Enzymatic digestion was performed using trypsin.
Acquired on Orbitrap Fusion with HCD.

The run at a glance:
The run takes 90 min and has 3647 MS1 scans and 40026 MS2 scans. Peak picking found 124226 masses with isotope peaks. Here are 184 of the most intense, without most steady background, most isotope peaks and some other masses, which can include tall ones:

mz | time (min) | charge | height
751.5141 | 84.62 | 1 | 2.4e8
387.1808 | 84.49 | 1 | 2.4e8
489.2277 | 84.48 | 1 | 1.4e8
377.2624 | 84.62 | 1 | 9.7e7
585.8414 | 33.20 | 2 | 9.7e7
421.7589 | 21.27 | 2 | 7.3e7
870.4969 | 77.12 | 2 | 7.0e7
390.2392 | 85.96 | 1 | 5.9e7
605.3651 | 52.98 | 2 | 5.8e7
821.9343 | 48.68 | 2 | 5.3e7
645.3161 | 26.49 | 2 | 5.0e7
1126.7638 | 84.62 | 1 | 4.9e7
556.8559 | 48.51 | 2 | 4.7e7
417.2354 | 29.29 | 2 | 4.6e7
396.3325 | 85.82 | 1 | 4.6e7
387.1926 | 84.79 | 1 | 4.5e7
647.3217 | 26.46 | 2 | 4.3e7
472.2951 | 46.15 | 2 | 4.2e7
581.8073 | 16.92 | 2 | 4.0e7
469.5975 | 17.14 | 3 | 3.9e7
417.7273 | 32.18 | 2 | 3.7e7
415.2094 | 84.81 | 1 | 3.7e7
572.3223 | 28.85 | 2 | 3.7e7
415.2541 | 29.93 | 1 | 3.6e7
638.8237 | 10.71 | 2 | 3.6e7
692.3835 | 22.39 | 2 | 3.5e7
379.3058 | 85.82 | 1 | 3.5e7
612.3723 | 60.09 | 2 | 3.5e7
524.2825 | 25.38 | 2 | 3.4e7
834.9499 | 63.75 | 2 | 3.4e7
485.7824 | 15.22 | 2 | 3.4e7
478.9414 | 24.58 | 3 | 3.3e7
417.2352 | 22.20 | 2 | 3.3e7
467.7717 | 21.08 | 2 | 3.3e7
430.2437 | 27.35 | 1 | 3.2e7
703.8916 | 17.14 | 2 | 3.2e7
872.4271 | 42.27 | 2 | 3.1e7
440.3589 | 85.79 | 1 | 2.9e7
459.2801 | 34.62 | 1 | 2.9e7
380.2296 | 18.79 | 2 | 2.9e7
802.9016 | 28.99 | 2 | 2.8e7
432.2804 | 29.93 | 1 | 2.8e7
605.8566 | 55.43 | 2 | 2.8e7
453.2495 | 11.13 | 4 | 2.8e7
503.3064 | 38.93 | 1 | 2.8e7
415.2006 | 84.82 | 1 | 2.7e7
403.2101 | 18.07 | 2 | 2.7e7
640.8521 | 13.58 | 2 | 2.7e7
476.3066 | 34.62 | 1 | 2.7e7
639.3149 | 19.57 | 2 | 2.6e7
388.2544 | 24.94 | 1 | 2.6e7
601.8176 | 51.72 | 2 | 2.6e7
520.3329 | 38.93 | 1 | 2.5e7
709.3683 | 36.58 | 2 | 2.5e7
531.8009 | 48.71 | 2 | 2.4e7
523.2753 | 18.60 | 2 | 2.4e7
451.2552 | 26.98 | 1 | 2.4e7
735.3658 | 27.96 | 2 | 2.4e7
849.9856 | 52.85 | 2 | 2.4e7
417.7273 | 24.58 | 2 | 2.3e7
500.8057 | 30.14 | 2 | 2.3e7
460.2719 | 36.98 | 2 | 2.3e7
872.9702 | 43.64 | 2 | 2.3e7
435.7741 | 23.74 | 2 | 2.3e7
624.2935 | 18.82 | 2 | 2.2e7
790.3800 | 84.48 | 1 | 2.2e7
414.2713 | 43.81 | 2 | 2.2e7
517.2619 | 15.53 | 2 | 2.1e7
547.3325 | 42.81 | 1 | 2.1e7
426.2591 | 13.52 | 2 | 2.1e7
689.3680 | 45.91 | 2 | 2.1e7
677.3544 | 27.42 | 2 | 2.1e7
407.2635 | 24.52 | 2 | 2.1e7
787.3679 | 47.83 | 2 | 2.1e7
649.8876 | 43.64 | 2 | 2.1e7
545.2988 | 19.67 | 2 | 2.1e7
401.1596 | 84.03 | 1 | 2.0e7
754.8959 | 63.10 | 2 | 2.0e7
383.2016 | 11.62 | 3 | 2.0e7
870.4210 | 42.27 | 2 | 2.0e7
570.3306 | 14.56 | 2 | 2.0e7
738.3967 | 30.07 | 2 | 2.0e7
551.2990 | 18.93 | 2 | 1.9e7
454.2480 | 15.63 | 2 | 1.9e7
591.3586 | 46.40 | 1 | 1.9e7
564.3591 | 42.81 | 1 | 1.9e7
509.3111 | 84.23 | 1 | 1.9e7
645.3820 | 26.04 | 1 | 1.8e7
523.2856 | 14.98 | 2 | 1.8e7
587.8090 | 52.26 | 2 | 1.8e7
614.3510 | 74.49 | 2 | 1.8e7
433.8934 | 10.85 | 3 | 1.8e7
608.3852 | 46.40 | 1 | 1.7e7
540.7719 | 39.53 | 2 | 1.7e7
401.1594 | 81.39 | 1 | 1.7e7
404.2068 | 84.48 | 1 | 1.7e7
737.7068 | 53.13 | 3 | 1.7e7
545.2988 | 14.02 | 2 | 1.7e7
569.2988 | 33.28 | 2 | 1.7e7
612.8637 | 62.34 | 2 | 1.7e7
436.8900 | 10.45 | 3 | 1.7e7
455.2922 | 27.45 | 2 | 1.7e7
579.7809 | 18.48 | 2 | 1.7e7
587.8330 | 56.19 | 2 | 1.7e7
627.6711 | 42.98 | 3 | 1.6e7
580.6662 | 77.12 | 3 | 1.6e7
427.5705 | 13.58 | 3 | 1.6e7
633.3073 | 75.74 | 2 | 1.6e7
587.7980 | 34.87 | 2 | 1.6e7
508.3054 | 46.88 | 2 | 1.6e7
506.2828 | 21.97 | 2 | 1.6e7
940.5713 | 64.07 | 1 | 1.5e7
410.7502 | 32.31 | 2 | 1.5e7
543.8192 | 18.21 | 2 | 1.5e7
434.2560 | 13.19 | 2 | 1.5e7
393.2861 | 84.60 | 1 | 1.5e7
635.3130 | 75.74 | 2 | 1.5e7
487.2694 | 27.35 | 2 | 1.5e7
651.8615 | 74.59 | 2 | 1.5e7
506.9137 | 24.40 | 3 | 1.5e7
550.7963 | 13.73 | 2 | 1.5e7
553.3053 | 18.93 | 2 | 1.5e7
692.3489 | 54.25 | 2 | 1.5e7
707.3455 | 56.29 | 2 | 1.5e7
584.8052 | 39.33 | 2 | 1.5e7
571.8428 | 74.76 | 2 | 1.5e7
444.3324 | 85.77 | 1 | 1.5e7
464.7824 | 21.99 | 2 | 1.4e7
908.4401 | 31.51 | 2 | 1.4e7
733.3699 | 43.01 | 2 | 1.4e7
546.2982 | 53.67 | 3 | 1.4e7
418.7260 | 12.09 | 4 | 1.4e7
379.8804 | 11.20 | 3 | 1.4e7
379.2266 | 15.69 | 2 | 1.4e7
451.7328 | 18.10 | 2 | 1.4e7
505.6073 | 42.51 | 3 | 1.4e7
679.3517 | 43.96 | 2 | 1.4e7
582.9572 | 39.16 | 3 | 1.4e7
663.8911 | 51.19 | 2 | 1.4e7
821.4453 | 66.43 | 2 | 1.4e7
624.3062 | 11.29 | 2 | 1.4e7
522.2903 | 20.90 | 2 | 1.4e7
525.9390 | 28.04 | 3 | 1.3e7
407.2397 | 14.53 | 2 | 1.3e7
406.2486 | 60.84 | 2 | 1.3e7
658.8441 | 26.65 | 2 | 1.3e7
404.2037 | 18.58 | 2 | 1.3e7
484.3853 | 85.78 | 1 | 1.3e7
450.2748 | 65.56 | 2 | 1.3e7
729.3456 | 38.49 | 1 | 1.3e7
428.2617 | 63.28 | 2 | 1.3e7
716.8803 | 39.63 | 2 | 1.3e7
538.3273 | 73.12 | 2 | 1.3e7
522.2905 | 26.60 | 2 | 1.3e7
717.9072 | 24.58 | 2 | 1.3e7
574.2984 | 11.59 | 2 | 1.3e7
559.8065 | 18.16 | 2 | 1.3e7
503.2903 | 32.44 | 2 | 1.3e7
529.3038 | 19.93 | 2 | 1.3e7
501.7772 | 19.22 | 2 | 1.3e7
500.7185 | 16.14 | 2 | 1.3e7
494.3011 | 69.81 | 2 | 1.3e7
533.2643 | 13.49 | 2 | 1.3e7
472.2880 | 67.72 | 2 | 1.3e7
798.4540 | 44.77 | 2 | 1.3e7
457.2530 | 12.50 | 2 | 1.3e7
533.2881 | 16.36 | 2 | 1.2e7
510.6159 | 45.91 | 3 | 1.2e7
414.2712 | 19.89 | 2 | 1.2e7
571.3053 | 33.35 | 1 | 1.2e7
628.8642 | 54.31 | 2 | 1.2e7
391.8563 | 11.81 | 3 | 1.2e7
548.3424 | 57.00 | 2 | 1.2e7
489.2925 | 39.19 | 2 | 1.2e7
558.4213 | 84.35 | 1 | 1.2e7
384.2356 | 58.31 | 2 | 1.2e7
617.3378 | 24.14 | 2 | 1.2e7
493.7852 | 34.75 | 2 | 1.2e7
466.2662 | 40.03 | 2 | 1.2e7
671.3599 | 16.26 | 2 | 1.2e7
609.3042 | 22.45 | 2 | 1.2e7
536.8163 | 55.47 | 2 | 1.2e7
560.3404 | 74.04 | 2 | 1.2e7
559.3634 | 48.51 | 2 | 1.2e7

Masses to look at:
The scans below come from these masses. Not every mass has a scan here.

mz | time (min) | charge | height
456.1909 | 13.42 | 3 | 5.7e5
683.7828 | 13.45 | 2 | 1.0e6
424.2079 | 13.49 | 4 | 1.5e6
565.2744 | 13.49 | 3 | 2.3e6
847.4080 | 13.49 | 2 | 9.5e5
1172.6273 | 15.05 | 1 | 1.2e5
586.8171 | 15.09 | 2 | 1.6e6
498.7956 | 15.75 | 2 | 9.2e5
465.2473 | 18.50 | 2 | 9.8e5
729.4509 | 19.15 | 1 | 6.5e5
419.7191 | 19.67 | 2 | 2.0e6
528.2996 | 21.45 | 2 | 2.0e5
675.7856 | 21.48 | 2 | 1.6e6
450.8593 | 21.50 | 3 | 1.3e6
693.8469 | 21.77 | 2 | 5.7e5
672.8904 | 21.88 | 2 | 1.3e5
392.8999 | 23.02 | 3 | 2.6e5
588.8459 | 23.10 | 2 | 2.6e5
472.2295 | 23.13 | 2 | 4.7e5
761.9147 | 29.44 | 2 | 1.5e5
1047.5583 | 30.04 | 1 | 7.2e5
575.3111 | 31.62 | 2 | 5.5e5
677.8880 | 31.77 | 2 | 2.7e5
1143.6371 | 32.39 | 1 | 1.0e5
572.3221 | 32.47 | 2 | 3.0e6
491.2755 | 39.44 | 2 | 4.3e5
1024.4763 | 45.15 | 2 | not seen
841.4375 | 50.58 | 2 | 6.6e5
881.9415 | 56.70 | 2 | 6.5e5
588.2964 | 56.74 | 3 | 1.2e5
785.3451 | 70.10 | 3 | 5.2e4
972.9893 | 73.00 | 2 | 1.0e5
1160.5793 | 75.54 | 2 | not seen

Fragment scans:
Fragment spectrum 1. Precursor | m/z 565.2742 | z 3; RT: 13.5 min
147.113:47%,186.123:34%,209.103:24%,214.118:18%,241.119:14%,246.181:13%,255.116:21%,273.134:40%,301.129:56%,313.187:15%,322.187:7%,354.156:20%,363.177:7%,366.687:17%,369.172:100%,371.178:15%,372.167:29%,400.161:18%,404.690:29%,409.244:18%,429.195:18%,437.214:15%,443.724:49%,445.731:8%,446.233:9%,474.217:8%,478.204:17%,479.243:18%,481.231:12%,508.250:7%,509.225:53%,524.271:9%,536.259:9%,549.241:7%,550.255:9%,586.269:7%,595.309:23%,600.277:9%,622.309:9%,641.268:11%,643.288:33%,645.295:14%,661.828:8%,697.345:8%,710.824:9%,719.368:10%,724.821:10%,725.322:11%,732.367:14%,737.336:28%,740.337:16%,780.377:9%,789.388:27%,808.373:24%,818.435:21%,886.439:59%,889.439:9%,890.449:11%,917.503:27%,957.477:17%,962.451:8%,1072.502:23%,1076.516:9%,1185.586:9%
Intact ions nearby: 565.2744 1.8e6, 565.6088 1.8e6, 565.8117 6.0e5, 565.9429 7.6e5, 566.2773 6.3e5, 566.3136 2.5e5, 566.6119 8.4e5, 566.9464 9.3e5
Proposed peptide: HYAHIDAPGHADYVK
How sure: 0.99
Alternatives: n/a
Fragment annotation: [(147.113, "y1"), (209.103, "internal AH"), (246.181, "y2"), (255.116, "b4++"), (273.134, "a2"), (301.129, "b2"), (322.187, "internal AHI"), (354.156, "b3-H2O"), (363.177, "internal APGH"), (366.687, "y6++"), (369.172, "b6++"), (372.167, "b3"), (404.690, "b7++"), (409.244, "y3"), (437.214, "internal AHID"), (443.724, "y8++"), (478.204, "internal PGHAD"), (479.243, "y9++"), (481.231, "a4"), (509.225, "b4"), (524.271, "y4"), (550.255, "b10++"), (595.309, "y5"), (622.309, "b5"), (641.268, "internal PGHADY"), (643.288, "b12++"), (661.828, "y12++"), (697.345, "y13++"), (724.821, "b13++"), (725.322, "b13++ M+1"), (732.367, "y6"), (737.336, "b6"), (780.377, "a7"), (789.388, "y7"), (808.373, "b7"), (886.439, "y8"), (957.477, "y9"), (962.451, "b9"), (1072.502, "y10"), (1185.586, "y11")]

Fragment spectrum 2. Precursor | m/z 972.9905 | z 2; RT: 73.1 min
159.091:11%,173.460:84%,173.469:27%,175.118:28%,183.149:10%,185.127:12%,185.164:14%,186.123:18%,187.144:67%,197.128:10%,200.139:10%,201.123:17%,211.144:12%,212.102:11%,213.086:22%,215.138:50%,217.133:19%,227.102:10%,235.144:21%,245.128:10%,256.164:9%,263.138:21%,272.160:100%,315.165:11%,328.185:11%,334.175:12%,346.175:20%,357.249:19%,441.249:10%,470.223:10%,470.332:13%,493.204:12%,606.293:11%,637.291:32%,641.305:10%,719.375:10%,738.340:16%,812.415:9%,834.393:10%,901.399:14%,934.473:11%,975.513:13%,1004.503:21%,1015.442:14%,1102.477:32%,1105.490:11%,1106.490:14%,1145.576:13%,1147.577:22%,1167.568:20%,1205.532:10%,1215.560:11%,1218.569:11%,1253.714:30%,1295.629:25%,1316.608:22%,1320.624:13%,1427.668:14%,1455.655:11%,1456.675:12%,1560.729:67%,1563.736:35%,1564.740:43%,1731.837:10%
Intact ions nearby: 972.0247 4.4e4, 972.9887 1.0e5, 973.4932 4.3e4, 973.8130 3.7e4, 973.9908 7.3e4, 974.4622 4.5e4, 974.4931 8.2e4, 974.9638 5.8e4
Proposed peptide: TIGLPFTLSNYTPSYDR
How sure: 0.99
Alternatives: n/a
Fragment annotation: [(175.118, "y1"), (187.144, "a2"), (197.128, "b2-H2O"), (215.138, "b2"), (272.160, "b3"), (315.165, "internal LSN"), (346.175, "internal PFT"), (637.291, "y5"), (738.340, "y6"), (901.399, "y7"), (1015.442, "y8"), (1102.477, "y9"), (1215.560, "y10"), (1316.608, "y11"), (1560.729, "y13")]

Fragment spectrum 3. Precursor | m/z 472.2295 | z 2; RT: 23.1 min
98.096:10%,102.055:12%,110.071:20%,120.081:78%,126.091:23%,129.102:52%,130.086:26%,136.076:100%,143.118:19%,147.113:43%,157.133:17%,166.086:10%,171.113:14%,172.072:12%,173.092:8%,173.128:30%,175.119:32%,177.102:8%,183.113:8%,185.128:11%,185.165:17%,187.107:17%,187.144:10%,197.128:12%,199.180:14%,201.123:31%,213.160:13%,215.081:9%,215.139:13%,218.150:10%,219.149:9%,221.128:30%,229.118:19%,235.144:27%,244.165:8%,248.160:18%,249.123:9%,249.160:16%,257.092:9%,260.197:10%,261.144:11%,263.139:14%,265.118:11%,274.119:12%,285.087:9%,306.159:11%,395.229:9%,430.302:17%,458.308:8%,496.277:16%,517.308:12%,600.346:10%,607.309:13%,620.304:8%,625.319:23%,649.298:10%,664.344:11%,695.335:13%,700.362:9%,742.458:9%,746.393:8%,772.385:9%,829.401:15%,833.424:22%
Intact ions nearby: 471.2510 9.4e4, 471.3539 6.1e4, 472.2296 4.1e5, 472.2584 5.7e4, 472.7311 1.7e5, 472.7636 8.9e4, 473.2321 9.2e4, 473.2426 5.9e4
Proposed peptide: NGFETFTK
How sure: 0.99
Alternatives: n/a
Fragment annotation: [(102.055, "imm. E"), (120.081, "imm. F"), (129.102, "y1-H2O"), (130.086, "y1-NH3"), (147.113, "y1"), (172.072, "b2"), (248.160, "y2"), (395.229, "y3"), (496.277, "y4"), (607.309, "y5-H2O"), (625.319, "y5"), (772.385, "y6"), (829.401, "y7")]

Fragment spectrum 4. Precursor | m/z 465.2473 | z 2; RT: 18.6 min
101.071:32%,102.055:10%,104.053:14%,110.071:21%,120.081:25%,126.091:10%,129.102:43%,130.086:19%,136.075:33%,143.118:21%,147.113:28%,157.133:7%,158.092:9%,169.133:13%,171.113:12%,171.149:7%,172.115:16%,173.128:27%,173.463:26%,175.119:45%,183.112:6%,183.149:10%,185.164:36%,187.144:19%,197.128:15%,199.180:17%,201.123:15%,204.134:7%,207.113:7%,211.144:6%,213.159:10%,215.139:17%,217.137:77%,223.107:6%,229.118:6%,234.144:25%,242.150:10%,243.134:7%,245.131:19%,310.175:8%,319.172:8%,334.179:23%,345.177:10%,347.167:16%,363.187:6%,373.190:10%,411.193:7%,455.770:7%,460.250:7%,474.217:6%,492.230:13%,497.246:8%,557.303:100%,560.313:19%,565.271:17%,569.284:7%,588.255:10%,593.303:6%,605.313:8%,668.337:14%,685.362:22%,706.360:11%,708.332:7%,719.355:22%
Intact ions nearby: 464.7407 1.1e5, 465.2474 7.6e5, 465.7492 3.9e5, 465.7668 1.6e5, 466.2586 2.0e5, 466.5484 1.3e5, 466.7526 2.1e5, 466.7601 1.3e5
Proposed peptide: MLQPIGDR
How sure: 0.98
Alternatives: n/a
Fragment annotation: [(101.071, "imm. Q"), (104.053, "imm. M"), (158.092, "y1-NH3"), (175.119, "y1"), (217.137, "a2"), (245.131, "b2"), (334.179, "y6-H2O++"), (347.167, "y3"), (373.190, "b3"), (460.250, "y4"), (557.303, "y5"), (668.337, "y6-NH3"), (685.362, "y6")]

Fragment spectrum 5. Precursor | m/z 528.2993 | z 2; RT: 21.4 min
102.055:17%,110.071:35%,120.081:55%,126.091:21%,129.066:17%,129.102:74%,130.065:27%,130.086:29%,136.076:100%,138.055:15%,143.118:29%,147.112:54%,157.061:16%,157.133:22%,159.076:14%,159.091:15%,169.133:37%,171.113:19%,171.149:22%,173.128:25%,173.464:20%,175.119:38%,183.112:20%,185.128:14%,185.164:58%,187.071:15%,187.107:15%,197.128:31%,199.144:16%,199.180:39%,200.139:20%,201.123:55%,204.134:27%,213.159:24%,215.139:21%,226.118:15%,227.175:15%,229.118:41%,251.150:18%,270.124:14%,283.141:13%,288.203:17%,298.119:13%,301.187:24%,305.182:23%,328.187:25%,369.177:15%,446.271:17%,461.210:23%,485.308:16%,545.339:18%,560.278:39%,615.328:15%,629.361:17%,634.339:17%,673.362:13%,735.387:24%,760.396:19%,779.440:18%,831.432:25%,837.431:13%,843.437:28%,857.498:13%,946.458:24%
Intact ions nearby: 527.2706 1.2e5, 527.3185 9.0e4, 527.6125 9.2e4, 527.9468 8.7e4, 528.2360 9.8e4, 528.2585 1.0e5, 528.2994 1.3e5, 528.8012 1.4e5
Proposed peptide: VLDLIAHM(+15.99)K
How sure: 0.98
Alternatives: n/a
Fragment annotation: [(110.071, "imm. H"), (129.102, "y1-H2O"), (130.086, "y1-NH3"), (147.112, "y1"), (185.164, "a2"), (213.159, "b2"), (328.187, "b3"), (615.328, "y5"), (779.440, "y7-CH4SO"), (843.437, "y7")]

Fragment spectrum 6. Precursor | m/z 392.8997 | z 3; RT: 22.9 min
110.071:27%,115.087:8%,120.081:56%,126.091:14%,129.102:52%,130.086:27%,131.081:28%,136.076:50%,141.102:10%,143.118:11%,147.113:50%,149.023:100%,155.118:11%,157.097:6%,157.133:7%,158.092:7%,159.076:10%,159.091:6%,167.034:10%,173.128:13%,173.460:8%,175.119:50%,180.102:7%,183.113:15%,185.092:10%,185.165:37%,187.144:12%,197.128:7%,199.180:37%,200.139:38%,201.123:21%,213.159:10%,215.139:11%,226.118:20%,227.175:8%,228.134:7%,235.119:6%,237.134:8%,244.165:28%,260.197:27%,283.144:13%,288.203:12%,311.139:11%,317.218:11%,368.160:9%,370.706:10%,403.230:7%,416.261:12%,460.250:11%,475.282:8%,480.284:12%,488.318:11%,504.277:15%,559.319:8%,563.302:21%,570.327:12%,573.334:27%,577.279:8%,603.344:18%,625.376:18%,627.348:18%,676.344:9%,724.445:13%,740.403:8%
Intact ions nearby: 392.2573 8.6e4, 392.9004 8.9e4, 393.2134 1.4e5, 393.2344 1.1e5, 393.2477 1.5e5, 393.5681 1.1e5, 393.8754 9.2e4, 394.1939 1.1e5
Proposed peptide: NLPQVHTIVR
How sure: 0.99
Alternatives: n/a
Fragment annotation: [(110.071, "imm. H"), (158.092, "y1-NH3"), (175.119, "y1"), (200.139, "a2"), (228.134, "b2"), (475.282, "y8++"), (488.318, "y4"), (625.376, "y5"), (724.445, "y6")]

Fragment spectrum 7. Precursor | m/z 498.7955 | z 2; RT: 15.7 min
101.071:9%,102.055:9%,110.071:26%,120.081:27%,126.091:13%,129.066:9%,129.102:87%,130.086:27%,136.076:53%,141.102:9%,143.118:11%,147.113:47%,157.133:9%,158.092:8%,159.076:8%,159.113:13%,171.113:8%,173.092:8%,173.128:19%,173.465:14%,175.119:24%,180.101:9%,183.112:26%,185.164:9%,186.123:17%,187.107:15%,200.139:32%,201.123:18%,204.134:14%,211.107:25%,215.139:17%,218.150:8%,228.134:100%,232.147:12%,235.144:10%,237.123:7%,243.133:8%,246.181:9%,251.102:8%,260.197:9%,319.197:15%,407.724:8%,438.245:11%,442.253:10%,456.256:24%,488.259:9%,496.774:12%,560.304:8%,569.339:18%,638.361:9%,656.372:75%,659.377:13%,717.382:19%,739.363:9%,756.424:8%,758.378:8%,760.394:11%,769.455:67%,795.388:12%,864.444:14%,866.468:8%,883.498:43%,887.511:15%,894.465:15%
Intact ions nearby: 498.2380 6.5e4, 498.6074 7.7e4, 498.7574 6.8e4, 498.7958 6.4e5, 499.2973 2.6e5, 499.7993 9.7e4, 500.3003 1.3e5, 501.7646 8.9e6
Proposed peptide: INISIHTAK
How sure: 0.99
Alternatives: n/a
Fragment annotation: [(110.071, "imm. H"), (129.102, "y1-H2O"), (130.086, "y1-NH3"), (147.113, "y1"), (173.092, "internal TA"), (200.139, "a2"), (201.123, "y2-NH3"), (211.107, "b2-NH3"), (218.150, "y2"), (228.134, "b2"), (319.197, "y3"), (438.245, "y4-H2O"), (442.253, "y8++"), (456.256, "y4"), (569.339, "y5"), (638.361, "y6-H2O"), (656.372, "y6"), (769.455, "y7"), (866.468, "y8-NH3"), (883.498, "y8")]

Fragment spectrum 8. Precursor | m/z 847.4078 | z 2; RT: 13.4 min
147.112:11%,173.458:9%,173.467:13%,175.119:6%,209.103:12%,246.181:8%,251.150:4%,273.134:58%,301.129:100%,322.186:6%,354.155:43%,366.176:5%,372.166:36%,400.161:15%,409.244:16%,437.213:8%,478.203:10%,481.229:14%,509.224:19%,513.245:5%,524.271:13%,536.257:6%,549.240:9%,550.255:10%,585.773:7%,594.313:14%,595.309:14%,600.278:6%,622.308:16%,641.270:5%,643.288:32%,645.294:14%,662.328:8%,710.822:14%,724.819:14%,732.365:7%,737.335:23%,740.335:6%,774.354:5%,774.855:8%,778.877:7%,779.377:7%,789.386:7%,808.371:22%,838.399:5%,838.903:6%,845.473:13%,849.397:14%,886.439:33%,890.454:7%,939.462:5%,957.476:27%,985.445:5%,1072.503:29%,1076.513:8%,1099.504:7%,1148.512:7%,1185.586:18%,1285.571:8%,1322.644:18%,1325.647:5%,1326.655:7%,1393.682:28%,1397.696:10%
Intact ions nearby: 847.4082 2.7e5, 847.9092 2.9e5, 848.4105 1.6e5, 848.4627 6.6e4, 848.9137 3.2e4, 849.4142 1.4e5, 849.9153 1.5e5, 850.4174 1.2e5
Same neutral mass as scan 1, at another charge and at about the same time. Shared peaks include that scan's y4, y5, y6, y7, y8, y9, y10 and y11.
Proposed peptide: HYAHIDAPGHADYVK
How sure: 0.99
Alternatives: n/a
Fragment annotation: [(147.112, "y1"), (209.103, "internal AH"), (246.181, "y2"), (251.150, "internal HI"), (273.134, "a2"), (301.129, "b2"), (322.186, "internal AHI"), (354.155, "b3-H2O"), (366.176, "internal HID"), (372.166, "b3"), (409.244, "y3"), (437.213, "internal AHID"), (478.203, "internal PGHAD"), (481.229, "a4"), (509.224, "b4"), (524.271, "y4"), (550.255, "b10++"), (585.773, "b11++"), (594.313, "a5"), (595.309, "y5"), (622.308, "b5"), (641.270, "internal PGHADY"), (643.288, "b12++"), (724.819, "b13++"), (732.365, "y6"), (737.335, "b6"), (774.354, "b14++"), (774.855, "b14++ M+1"), (778.877, "y14++"), (779.377, "y14++ M+1"), (789.386, "y7"), (808.371, "b7"), (838.399, "p-H2O++"), (838.903, "p-H2O++ M+1"), (886.439, "y8"), (939.462, "y9-H2O"), (957.476, "y9"), (1072.503, "y10"), (1099.504, "b10"), (1185.586, "y11"), (1285.571, "b12"), (1322.644, "y12"), (1393.682, "y13")]

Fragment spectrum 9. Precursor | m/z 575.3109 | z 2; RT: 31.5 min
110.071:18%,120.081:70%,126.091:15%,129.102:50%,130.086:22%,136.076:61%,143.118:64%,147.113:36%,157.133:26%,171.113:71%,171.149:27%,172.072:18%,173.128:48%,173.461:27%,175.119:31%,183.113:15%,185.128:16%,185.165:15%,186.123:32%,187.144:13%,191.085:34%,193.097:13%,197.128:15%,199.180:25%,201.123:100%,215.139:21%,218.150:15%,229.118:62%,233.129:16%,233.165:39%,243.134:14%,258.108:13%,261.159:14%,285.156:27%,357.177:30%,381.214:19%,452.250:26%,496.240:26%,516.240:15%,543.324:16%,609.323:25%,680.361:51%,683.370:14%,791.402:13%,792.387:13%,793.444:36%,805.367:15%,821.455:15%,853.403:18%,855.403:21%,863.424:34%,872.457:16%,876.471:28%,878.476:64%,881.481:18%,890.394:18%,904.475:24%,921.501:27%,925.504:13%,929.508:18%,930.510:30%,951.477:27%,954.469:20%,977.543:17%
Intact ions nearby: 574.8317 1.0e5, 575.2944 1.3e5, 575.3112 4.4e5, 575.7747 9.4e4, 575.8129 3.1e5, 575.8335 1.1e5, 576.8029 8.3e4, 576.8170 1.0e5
Proposed peptide: VEQLAIDYAK
How sure: 0.99
Alternatives: n/a
Fragment annotation: [(129.102, "y1-H2O"), (130.086, "y1-NH3"), (136.076, "imm. Y"), (147.113, "y1"), (201.123, "a2"), (218.150, "y2"), (229.118, "b2"), (357.177, "b3"), (381.214, "y3"), (452.250, "b4-H2O"), (496.240, "y4"), (609.323, "y5"), (680.361, "y6"), (793.444, "y7"), (904.475, "y8-NH3"), (921.501, "y8")]

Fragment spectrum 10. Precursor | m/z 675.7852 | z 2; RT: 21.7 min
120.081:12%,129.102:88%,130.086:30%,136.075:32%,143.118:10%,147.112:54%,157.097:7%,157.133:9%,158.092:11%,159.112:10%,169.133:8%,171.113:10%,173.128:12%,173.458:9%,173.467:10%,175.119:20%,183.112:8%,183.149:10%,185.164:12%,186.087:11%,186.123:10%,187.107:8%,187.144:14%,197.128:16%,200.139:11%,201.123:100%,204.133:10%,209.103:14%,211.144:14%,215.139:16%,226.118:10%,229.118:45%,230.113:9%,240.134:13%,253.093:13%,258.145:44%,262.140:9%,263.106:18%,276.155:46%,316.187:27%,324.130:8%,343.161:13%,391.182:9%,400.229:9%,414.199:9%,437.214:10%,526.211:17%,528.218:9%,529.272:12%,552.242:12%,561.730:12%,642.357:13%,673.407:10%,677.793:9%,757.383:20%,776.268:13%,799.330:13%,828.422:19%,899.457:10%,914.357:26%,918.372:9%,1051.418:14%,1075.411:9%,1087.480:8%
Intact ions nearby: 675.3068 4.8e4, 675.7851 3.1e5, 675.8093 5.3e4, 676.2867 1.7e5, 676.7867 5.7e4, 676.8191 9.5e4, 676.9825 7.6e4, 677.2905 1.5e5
Proposed peptide: DLAHDYNMDEK
How sure: 0.99
Alternatives: n/a
Fragment annotation: [(129.102, "y1-H2O"), (130.086, "y1-NH3"), (136.075, "imm. Y"), (147.112, "y1"), (201.123, "a2"), (209.103, "internal AH"), (229.118, "b2"), (253.093, "internal HD"), (258.145, "y2-H2O"), (276.155, "y2"), (324.130, "internal AHD"), (391.182, "y3"), (437.214, "b4"), (526.211, "y8++"), (552.242, "b5"), (561.730, "y9++"), (799.330, "y6"), (914.357, "y7"), (1051.418, "y8"), (1075.411, "b9")]

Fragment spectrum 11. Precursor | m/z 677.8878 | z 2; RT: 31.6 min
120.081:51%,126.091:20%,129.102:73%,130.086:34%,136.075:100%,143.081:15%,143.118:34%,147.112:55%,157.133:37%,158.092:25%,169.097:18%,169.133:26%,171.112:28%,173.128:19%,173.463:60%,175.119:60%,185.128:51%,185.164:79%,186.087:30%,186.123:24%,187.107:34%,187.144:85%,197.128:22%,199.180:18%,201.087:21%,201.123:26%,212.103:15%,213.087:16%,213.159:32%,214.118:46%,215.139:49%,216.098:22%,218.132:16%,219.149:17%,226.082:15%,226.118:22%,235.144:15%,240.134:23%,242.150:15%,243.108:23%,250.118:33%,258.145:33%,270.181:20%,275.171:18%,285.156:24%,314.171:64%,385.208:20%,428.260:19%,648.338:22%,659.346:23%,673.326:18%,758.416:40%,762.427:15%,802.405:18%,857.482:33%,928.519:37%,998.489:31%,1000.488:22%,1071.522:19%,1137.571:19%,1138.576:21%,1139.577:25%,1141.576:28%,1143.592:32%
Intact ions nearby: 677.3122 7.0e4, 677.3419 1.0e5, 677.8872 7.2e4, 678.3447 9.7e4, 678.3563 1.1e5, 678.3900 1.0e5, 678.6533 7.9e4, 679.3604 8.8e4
Proposed peptide: IAELAVVNNGVQK
How sure: 0.99
Alternatives: n/a
Fragment annotation: [(129.102, "y1-H2O"), (130.086, "y1-NH3"), (147.112, "y1"), (157.133, "a2"), (185.128, "b2"), (258.145, "y2-NH3"), (270.181, "internal AVV"), (275.171, "y2"), (285.156, "internal GVQ"), (314.171, "b3"), (385.208, "internal AELA"), (659.346, "y6"), (758.416, "y7"), (857.482, "y8"), (928.519, "y9")]

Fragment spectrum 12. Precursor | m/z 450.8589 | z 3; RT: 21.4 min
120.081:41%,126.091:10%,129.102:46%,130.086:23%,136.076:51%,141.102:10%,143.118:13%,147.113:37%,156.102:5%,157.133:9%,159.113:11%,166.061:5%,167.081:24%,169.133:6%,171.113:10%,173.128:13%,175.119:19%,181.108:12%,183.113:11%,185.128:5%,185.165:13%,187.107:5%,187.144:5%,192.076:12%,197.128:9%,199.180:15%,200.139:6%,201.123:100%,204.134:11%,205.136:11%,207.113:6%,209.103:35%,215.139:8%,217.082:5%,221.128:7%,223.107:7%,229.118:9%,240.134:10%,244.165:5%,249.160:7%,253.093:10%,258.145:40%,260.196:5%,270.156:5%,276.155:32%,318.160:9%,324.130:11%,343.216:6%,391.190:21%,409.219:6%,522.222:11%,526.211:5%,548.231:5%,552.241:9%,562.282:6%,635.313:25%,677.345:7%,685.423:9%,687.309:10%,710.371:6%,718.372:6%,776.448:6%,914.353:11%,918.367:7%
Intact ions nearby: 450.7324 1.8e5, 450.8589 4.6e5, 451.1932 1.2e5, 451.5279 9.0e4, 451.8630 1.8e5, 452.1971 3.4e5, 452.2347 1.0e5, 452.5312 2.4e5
Same neutral mass as scan 10, in a different charge state and at about the same time. Recurring here: scan 10's b2, b5, y1, y2, y7 and y8++.
Proposed peptide: DLAHDYNMDEK
How sure: 0.99
Alternatives: n/a
Fragment annotation: [(129.102, "y1-H2O"), (130.086, "y1-NH3"), (136.076, "imm. Y"), (147.113, "y1"), (201.123, "a2"), (229.118, "b2"), (258.145, "y2-H2O"), (276.155, "y2"), (324.130, "internal AHD"), (522.222, "y4"), (526.211, "y8++"), (552.241, "b5"), (914.353, "y7")]

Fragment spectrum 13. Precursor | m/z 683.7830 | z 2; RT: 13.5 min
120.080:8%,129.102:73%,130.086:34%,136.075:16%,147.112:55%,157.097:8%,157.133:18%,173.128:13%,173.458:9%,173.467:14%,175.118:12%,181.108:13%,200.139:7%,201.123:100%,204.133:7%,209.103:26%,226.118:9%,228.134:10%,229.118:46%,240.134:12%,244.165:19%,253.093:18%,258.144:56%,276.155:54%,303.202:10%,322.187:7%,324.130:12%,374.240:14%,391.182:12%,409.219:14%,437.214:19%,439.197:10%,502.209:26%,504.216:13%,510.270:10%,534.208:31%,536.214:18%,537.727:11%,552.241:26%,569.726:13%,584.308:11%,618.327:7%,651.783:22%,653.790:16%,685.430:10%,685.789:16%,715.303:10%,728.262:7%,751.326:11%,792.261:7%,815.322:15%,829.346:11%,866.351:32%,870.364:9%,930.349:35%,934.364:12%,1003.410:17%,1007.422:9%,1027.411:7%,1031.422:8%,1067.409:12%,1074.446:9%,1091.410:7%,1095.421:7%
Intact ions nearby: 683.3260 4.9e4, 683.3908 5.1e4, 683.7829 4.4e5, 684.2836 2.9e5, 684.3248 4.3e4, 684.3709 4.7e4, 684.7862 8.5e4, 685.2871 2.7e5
Relative to scan 10, this peptide measures about 16.00 Da heavier. Shared peaks include scan 10's b2, b4, b5, y1, y2 and y3. Shifted by that mass, divided by the ion's charge: that scan's b9 to 1091.410, y6 to 815.322, y7 to 930.349, y8 to 1067.409, y8++ to 534.208.
Proposed peptide: DLAHDYNM(+15.99)DEK
How sure: 0.99
Alternatives: n/a
Fragment annotation: [(129.102, "y1-H2O"), (130.086, "y1-NH3"), (136.075, "imm. Y"), (147.112, "y1"), (181.108, "internal AH-CO"), (201.123, "a2"), (209.103, "internal AH"), (229.118, "b2"), (253.093, "internal HD"), (258.144, "y2-H2O"), (276.155, "y2"), (322.187, "internal LAH"), (324.130, "internal AHD"), (391.182, "y3"), (409.219, "a4"), (437.214, "b4"), (502.209, "y8-CH4SO++"), (534.208, "y8++"), (537.727, "y9-CH4SO++"), (552.241, "b5"), (569.726, "y9++"), (651.783, "p-CH4SO++"), (715.303, "b6"), (751.326, "y6-CH4SO"), (815.322, "y6"), (829.346, "b7"), (866.351, "y7-CH4SO"), (930.349, "y7"), (1003.410, "y8-CH4SO"), (1027.411, "b9-CH4SO"), (1067.409, "y8"), (1074.446, "y9-CH4SO"), (1091.410, "b9")]

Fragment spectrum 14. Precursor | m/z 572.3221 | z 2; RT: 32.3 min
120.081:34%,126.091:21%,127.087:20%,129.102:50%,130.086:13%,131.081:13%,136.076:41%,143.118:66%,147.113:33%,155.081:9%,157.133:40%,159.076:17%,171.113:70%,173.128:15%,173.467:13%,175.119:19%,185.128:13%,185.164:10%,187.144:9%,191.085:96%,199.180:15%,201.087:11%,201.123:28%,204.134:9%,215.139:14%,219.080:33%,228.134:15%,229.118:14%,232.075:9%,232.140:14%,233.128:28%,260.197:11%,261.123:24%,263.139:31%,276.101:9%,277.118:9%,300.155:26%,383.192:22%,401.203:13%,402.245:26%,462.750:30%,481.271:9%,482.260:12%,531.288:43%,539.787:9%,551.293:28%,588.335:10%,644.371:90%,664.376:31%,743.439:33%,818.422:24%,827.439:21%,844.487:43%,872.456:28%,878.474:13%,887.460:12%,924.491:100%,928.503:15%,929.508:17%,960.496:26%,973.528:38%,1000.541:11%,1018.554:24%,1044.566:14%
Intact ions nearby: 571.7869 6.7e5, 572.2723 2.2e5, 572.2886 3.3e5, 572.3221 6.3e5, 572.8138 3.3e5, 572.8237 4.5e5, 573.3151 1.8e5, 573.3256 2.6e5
Proposed peptide: VAETVIEAVGR
How sure: 0.99
Alternatives: n/a
Fragment annotation: [(143.118, "a2"), (171.113, "b2"), (175.119, "y1"), (228.134, "internal AVG"), (232.140, "y2"), (300.155, "b3"), (383.192, "b4-H2O"), (401.203, "b4"), (402.245, "y4"), (482.260, "b5-H2O"), (531.288, "y5"), (644.371, "y6"), (743.439, "y7"), (844.487, "y8"), (973.528, "y9"), (1044.566, "y10")]
Another precursor seems to contribute: M(+15.99)APYIFTQR, charge 2, m/z 571.79; its peaks: b2 219.080, y4 551.293, y5 664.376, y6 827.439, y7 924.491

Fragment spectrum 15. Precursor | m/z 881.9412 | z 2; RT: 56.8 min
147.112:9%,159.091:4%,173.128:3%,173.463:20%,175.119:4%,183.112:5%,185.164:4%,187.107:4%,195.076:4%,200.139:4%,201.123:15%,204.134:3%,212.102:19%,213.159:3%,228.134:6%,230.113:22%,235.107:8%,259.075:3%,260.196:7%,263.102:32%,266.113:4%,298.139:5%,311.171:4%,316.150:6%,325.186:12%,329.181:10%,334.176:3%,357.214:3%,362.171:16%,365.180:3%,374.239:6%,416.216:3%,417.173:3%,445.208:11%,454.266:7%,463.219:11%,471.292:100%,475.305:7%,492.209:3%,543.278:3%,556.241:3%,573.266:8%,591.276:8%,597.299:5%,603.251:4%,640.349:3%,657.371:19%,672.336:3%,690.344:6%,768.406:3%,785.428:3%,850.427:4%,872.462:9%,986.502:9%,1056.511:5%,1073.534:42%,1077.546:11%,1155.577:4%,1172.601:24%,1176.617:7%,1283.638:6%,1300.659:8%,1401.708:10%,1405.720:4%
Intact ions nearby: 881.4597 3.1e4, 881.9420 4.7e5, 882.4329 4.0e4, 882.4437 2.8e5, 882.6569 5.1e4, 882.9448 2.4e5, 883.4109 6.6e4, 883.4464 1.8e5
Proposed peptide: FDVTQVSNSQWPNIK
How sure: 0.99
Alternatives: n/a
Fragment annotation: [(147.112, "y1"), (159.091, "imm. W"), (173.128, "internal VT-CO"), (183.112, "internal VT-H2O"), (187.107, "internal VS"), (200.139, "internal QV-CO"), (201.123, "internal VT"), (212.102, "internal PN"), (228.134, "internal QV"), (230.113, "internal TQ"), (235.107, "a2"), (260.196, "y2"), (263.102, "b2"), (298.139, "internal DVT-H2O"), (311.171, "internal VTQ-H2O"), (316.150, "internal DVT"), (325.186, "internal PNI"), (329.181, "internal VTQ"), (334.176, "a3"), (357.214, "y3-NH3"), (362.171, "b3"), (374.239, "y3"), (416.216, "internal TQVS"), (417.173, "internal SNSQ"), (445.208, "b4-H2O"), (454.266, "y4-NH3"), (463.219, "b4"), (471.292, "y4"), (573.266, "b5-H2O"), (591.276, "b5"), (640.349, "y5-NH3"), (657.371, "y5"), (672.336, "b6-H2O"), (690.344, "b6"), (768.406, "y6-NH3"), (785.428, "y6"), (872.462, "y7"), (986.502, "y8"), (1056.511, "y9-NH3"), (1073.534, "y9"), (1155.577, "y10-NH3"), (1172.601, "y10"), (1283.638, "y11-NH3"), (1300.659, "y11"), (1401.708, "y12")]

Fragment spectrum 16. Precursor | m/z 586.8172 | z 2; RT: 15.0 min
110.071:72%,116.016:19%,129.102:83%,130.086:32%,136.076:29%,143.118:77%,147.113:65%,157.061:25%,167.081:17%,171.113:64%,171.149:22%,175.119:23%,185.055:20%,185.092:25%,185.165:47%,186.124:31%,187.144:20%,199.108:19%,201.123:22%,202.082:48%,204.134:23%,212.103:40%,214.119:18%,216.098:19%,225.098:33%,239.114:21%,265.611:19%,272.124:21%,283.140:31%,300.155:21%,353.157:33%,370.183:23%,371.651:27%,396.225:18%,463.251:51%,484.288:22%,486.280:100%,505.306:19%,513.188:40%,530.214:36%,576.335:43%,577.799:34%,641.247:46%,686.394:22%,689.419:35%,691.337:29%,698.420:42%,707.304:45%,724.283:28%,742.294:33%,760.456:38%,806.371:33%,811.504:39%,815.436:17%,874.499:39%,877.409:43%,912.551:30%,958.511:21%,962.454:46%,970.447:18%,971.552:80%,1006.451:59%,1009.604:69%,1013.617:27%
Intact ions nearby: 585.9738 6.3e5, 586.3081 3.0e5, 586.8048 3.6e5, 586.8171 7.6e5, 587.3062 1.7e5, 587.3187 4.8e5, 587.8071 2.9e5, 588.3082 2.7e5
Proposed peptide: SNPNALISTQK
How sure: 0.99
Alternatives: n/a
Fragment annotation: [(129.102, "y1-H2O"), (130.086, "y1-NH3"), (147.113, "y1"), (185.055, "b2-NH3"), (202.082, "b2"), (283.140, "internal PNA"), (396.225, "internal PNAL"), (463.251, "y4"), (486.280, "y9++"), (576.335, "y5"), (689.419, "y6"), (760.456, "y7"), (874.499, "y8"), (971.552, "y9")]

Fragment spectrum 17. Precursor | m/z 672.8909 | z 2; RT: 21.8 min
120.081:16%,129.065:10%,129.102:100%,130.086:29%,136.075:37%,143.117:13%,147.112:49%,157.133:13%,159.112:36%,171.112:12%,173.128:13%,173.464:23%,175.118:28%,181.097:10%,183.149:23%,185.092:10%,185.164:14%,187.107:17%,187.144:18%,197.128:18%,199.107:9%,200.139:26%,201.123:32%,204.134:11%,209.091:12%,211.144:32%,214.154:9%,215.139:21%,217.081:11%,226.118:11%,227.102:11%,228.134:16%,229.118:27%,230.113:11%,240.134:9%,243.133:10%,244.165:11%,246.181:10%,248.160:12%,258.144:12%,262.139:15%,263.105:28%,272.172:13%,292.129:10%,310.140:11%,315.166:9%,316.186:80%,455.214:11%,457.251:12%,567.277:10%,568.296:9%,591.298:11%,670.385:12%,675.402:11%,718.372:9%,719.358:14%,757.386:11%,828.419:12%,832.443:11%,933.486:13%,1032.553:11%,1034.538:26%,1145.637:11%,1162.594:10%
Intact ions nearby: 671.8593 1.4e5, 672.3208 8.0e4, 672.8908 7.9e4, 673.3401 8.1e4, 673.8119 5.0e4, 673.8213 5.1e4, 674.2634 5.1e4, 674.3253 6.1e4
Proposed peptide: AKLEEVGATVTVK
How sure: 0.90
Alternatives: n/a
Fragment annotation: [(129.102, "y1-H2O"), (130.086, "y1-NH3"), (147.112, "y1"), (200.139, "b2"), (246.181, "y2"), (675.402, "y7"), (1032.553, "y10"), (1145.637, "y11")]

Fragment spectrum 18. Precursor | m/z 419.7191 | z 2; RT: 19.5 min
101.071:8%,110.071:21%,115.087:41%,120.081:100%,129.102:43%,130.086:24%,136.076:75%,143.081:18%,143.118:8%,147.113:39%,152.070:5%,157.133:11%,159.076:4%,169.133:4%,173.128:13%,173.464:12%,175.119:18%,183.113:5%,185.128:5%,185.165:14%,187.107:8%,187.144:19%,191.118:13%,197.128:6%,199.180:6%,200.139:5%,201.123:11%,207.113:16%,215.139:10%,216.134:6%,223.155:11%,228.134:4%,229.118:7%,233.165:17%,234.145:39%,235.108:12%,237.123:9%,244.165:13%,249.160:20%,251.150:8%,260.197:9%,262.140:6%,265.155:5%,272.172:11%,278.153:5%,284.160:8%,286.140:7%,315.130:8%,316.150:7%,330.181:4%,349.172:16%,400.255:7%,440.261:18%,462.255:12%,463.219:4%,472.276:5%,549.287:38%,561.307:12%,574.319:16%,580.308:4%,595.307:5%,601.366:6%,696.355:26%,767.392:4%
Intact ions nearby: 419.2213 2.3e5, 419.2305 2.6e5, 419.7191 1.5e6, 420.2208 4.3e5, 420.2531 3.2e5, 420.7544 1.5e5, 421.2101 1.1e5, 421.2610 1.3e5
Proposed peptide: no peptide assigned

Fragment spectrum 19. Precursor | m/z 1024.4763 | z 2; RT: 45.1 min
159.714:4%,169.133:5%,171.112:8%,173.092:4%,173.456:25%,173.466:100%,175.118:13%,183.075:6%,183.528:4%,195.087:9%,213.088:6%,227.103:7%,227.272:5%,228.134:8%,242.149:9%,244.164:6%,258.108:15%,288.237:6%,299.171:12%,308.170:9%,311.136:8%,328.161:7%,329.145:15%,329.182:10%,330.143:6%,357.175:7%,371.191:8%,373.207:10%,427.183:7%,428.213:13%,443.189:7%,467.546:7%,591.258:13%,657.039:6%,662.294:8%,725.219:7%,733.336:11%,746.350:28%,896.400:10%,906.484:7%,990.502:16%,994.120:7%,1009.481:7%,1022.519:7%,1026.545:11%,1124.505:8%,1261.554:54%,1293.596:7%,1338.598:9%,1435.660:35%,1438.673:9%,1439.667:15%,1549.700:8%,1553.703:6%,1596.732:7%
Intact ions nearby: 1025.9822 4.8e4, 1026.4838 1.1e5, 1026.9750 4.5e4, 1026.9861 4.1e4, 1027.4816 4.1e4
Proposed peptide: AVQEANPDVDIYAAAEDEK
How sure: 0.99
Alternatives: n/a
Fragment annotation: [(171.112, "b2"), (299.171, "b3"), (311.136, "internal QEA-H2O"), (329.145, "internal QEA"), (357.175, "internal VQE"), (427.183, "internal PDVD"), (428.213, "b4"), (443.189, "internal QEAN"), (591.258, "y5"), (662.294, "y6"), (733.336, "y7"), (896.400, "y8"), (1009.481, "y9"), (1124.505, "y10"), (1338.598, "y12"), (1435.660, "y13"), (1439.667, "b14-H2O"), (1549.700, "y14")]

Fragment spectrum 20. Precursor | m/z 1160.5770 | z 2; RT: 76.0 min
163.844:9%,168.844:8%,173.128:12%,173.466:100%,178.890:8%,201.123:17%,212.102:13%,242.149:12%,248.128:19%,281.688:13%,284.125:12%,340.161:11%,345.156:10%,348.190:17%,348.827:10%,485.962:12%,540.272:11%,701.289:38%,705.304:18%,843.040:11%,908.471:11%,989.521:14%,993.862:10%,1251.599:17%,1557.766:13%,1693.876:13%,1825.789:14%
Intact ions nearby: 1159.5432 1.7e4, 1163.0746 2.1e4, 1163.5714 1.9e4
Proposed peptide: no peptide assigned

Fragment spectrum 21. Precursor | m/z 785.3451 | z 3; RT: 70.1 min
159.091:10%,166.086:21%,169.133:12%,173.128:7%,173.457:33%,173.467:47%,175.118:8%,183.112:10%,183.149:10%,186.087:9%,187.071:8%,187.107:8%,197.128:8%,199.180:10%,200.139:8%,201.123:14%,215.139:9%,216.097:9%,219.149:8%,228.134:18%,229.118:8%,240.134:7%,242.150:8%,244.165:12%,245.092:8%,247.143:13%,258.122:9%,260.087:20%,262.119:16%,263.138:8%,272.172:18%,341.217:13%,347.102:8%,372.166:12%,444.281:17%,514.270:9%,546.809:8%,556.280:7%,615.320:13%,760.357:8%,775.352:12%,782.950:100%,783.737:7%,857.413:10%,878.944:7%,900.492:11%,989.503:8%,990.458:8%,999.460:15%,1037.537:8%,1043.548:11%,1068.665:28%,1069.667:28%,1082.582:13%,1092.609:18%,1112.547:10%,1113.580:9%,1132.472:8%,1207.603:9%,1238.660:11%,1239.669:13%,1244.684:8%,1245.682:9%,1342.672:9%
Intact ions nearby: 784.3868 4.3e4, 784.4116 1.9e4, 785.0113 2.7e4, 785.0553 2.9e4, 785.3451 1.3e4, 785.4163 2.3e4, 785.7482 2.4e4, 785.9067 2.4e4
Proposed peptide: ATLDEMVENAFNDQC(+57.02)TGANPR as its M+1 isotope
How sure: 0.90
Alternatives: n/a
Fragment annotation: [(175.118, "y1"), (272.172, "y2"), (514.270, "y5"), (615.320, "y6"), (760.357, "b7"), (775.352, "y7"), (1132.472, "y10")]

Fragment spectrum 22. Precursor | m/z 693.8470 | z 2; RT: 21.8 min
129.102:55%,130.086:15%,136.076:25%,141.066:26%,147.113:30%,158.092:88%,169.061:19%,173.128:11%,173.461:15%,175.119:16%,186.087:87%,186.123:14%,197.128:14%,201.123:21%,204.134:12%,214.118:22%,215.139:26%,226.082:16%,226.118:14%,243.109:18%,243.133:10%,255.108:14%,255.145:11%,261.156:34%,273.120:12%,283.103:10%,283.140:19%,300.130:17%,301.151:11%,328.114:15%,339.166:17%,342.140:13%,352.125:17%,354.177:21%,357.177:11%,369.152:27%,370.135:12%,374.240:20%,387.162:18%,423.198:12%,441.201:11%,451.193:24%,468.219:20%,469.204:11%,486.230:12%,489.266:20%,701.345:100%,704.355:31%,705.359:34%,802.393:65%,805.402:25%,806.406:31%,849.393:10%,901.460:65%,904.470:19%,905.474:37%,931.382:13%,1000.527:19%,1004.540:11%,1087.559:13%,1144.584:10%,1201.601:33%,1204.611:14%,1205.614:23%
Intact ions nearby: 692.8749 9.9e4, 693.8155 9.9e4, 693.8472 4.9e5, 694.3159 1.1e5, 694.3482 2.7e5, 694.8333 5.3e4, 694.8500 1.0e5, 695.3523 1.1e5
Proposed peptide: NAGGSVVTPDDLNK
How sure: 0.99
Alternatives: n/a
Fragment annotation: [(129.102, "y1-H2O"), (130.086, "y1-NH3"), (147.113, "y1"), (158.092, "a2"), (169.061, "b2-NH3"), (173.128, "internal VT-CO"), (186.087, "b2"), (201.123, "internal VT"), (226.082, "b3-NH3"), (243.109, "b3"), (261.156, "y2"), (273.120, "internal AGGS"), (283.103, "b4-NH3"), (300.130, "b4"), (301.151, "internal GGSV"), (328.114, "internal PDD"), (369.152, "b5-H2O"), (370.135, "b5-NH3"), (374.240, "y3"), (387.162, "b5"), (441.201, "internal PDDL"), (468.219, "b6-H2O"), (469.204, "b6-NH3"), (486.230, "b6"), (489.266, "y4"), (701.345, "y6"), (802.393, "y7"), (901.460, "y8"), (1000.527, "y9"), (1087.559, "y10"), (1144.584, "y11"), (1201.601, "y12")]

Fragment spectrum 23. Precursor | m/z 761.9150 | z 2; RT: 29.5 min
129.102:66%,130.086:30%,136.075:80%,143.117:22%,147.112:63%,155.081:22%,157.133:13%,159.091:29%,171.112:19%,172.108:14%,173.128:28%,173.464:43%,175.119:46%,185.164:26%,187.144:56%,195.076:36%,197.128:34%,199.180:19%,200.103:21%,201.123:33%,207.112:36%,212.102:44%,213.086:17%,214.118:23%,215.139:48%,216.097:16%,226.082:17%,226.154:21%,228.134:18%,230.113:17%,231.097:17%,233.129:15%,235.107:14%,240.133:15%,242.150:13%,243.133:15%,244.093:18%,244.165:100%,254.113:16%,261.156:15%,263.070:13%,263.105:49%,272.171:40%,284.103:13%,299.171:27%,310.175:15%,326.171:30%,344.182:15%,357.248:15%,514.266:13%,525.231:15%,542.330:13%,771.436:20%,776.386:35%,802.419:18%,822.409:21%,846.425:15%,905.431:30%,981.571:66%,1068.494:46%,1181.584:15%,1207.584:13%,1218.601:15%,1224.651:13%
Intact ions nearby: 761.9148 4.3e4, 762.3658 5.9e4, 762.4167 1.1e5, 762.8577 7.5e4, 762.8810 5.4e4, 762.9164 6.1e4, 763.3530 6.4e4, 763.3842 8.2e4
Proposed peptide: QAVNEPITQGLQPK
How sure: 0.95
Alternatives: n/a
Fragment annotation: [(129.102, "y1-H2O"), (130.086, "y1-NH3"), (147.112, "y1"), (172.108, "a2"), (200.103, "b2"), (226.154, "y2-H2O"), (244.165, "y2"), (299.171, "b3"), (525.231, "b5-NH3"), (542.330, "y5"), (771.436, "y7"), (981.571, "y9"), (1224.651, "y11")]
Another precursor seems to contribute: ITEIYEGTSEVQR, charge 2, m/z 762.88; its peaks: y1 175.119, b2 215.139, b3 344.182, y7 776.386, y8 905.431, y9 1068.494, y10 1181.584

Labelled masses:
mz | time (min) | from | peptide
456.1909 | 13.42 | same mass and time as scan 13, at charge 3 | DLAHDYNM(+15.99)DEK
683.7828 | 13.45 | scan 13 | DLAHDYNM(+15.99)DEK
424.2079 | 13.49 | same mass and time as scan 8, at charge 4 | HYAHIDAPGHADYVK
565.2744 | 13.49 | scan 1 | HYAHIDAPGHADYVK
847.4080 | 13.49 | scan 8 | HYAHIDAPGHADYVK
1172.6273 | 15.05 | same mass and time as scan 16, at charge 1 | SNPNALISTQK
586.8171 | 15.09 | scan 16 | SNPNALISTQK
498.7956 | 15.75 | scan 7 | INISIHTAK
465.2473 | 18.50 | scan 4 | MLQPIGDR
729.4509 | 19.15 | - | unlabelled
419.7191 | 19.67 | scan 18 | unlabelled
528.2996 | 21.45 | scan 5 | VLDLIAHM(+15.99)K
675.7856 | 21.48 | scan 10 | DLAHDYNMDEK
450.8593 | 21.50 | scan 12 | DLAHDYNMDEK
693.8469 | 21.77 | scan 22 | NAGGSVVTPDDLNK
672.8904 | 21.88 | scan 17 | AKLEEVGATVTVK
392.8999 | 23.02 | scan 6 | NLPQVHTIVR
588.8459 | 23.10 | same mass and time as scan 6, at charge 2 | NLPQVHTIVR
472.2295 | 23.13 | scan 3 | NGFETFTK
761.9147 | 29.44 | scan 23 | QAVNEPITQGLQPK
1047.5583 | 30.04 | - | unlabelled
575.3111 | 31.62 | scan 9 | VEQLAIDYAK
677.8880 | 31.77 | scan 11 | IAELAVVNNGVQK
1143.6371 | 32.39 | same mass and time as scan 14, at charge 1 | VAETVIEAVGR
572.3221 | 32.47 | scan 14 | VAETVIEAVGR
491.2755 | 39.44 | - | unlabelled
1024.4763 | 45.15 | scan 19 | AVQEANPDVDIYAAAEDEK
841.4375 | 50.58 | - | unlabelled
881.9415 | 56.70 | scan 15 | FDVTQVSNSQWPNIK
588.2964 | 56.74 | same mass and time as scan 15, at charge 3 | FDVTQVSNSQWPNIK
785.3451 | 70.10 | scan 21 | ATLDEMVENAFNDQC(+57.02)TGANPR as its M+1 isotope
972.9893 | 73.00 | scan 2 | TIGLPFTLSNYTPSYDR
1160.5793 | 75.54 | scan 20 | unlabelled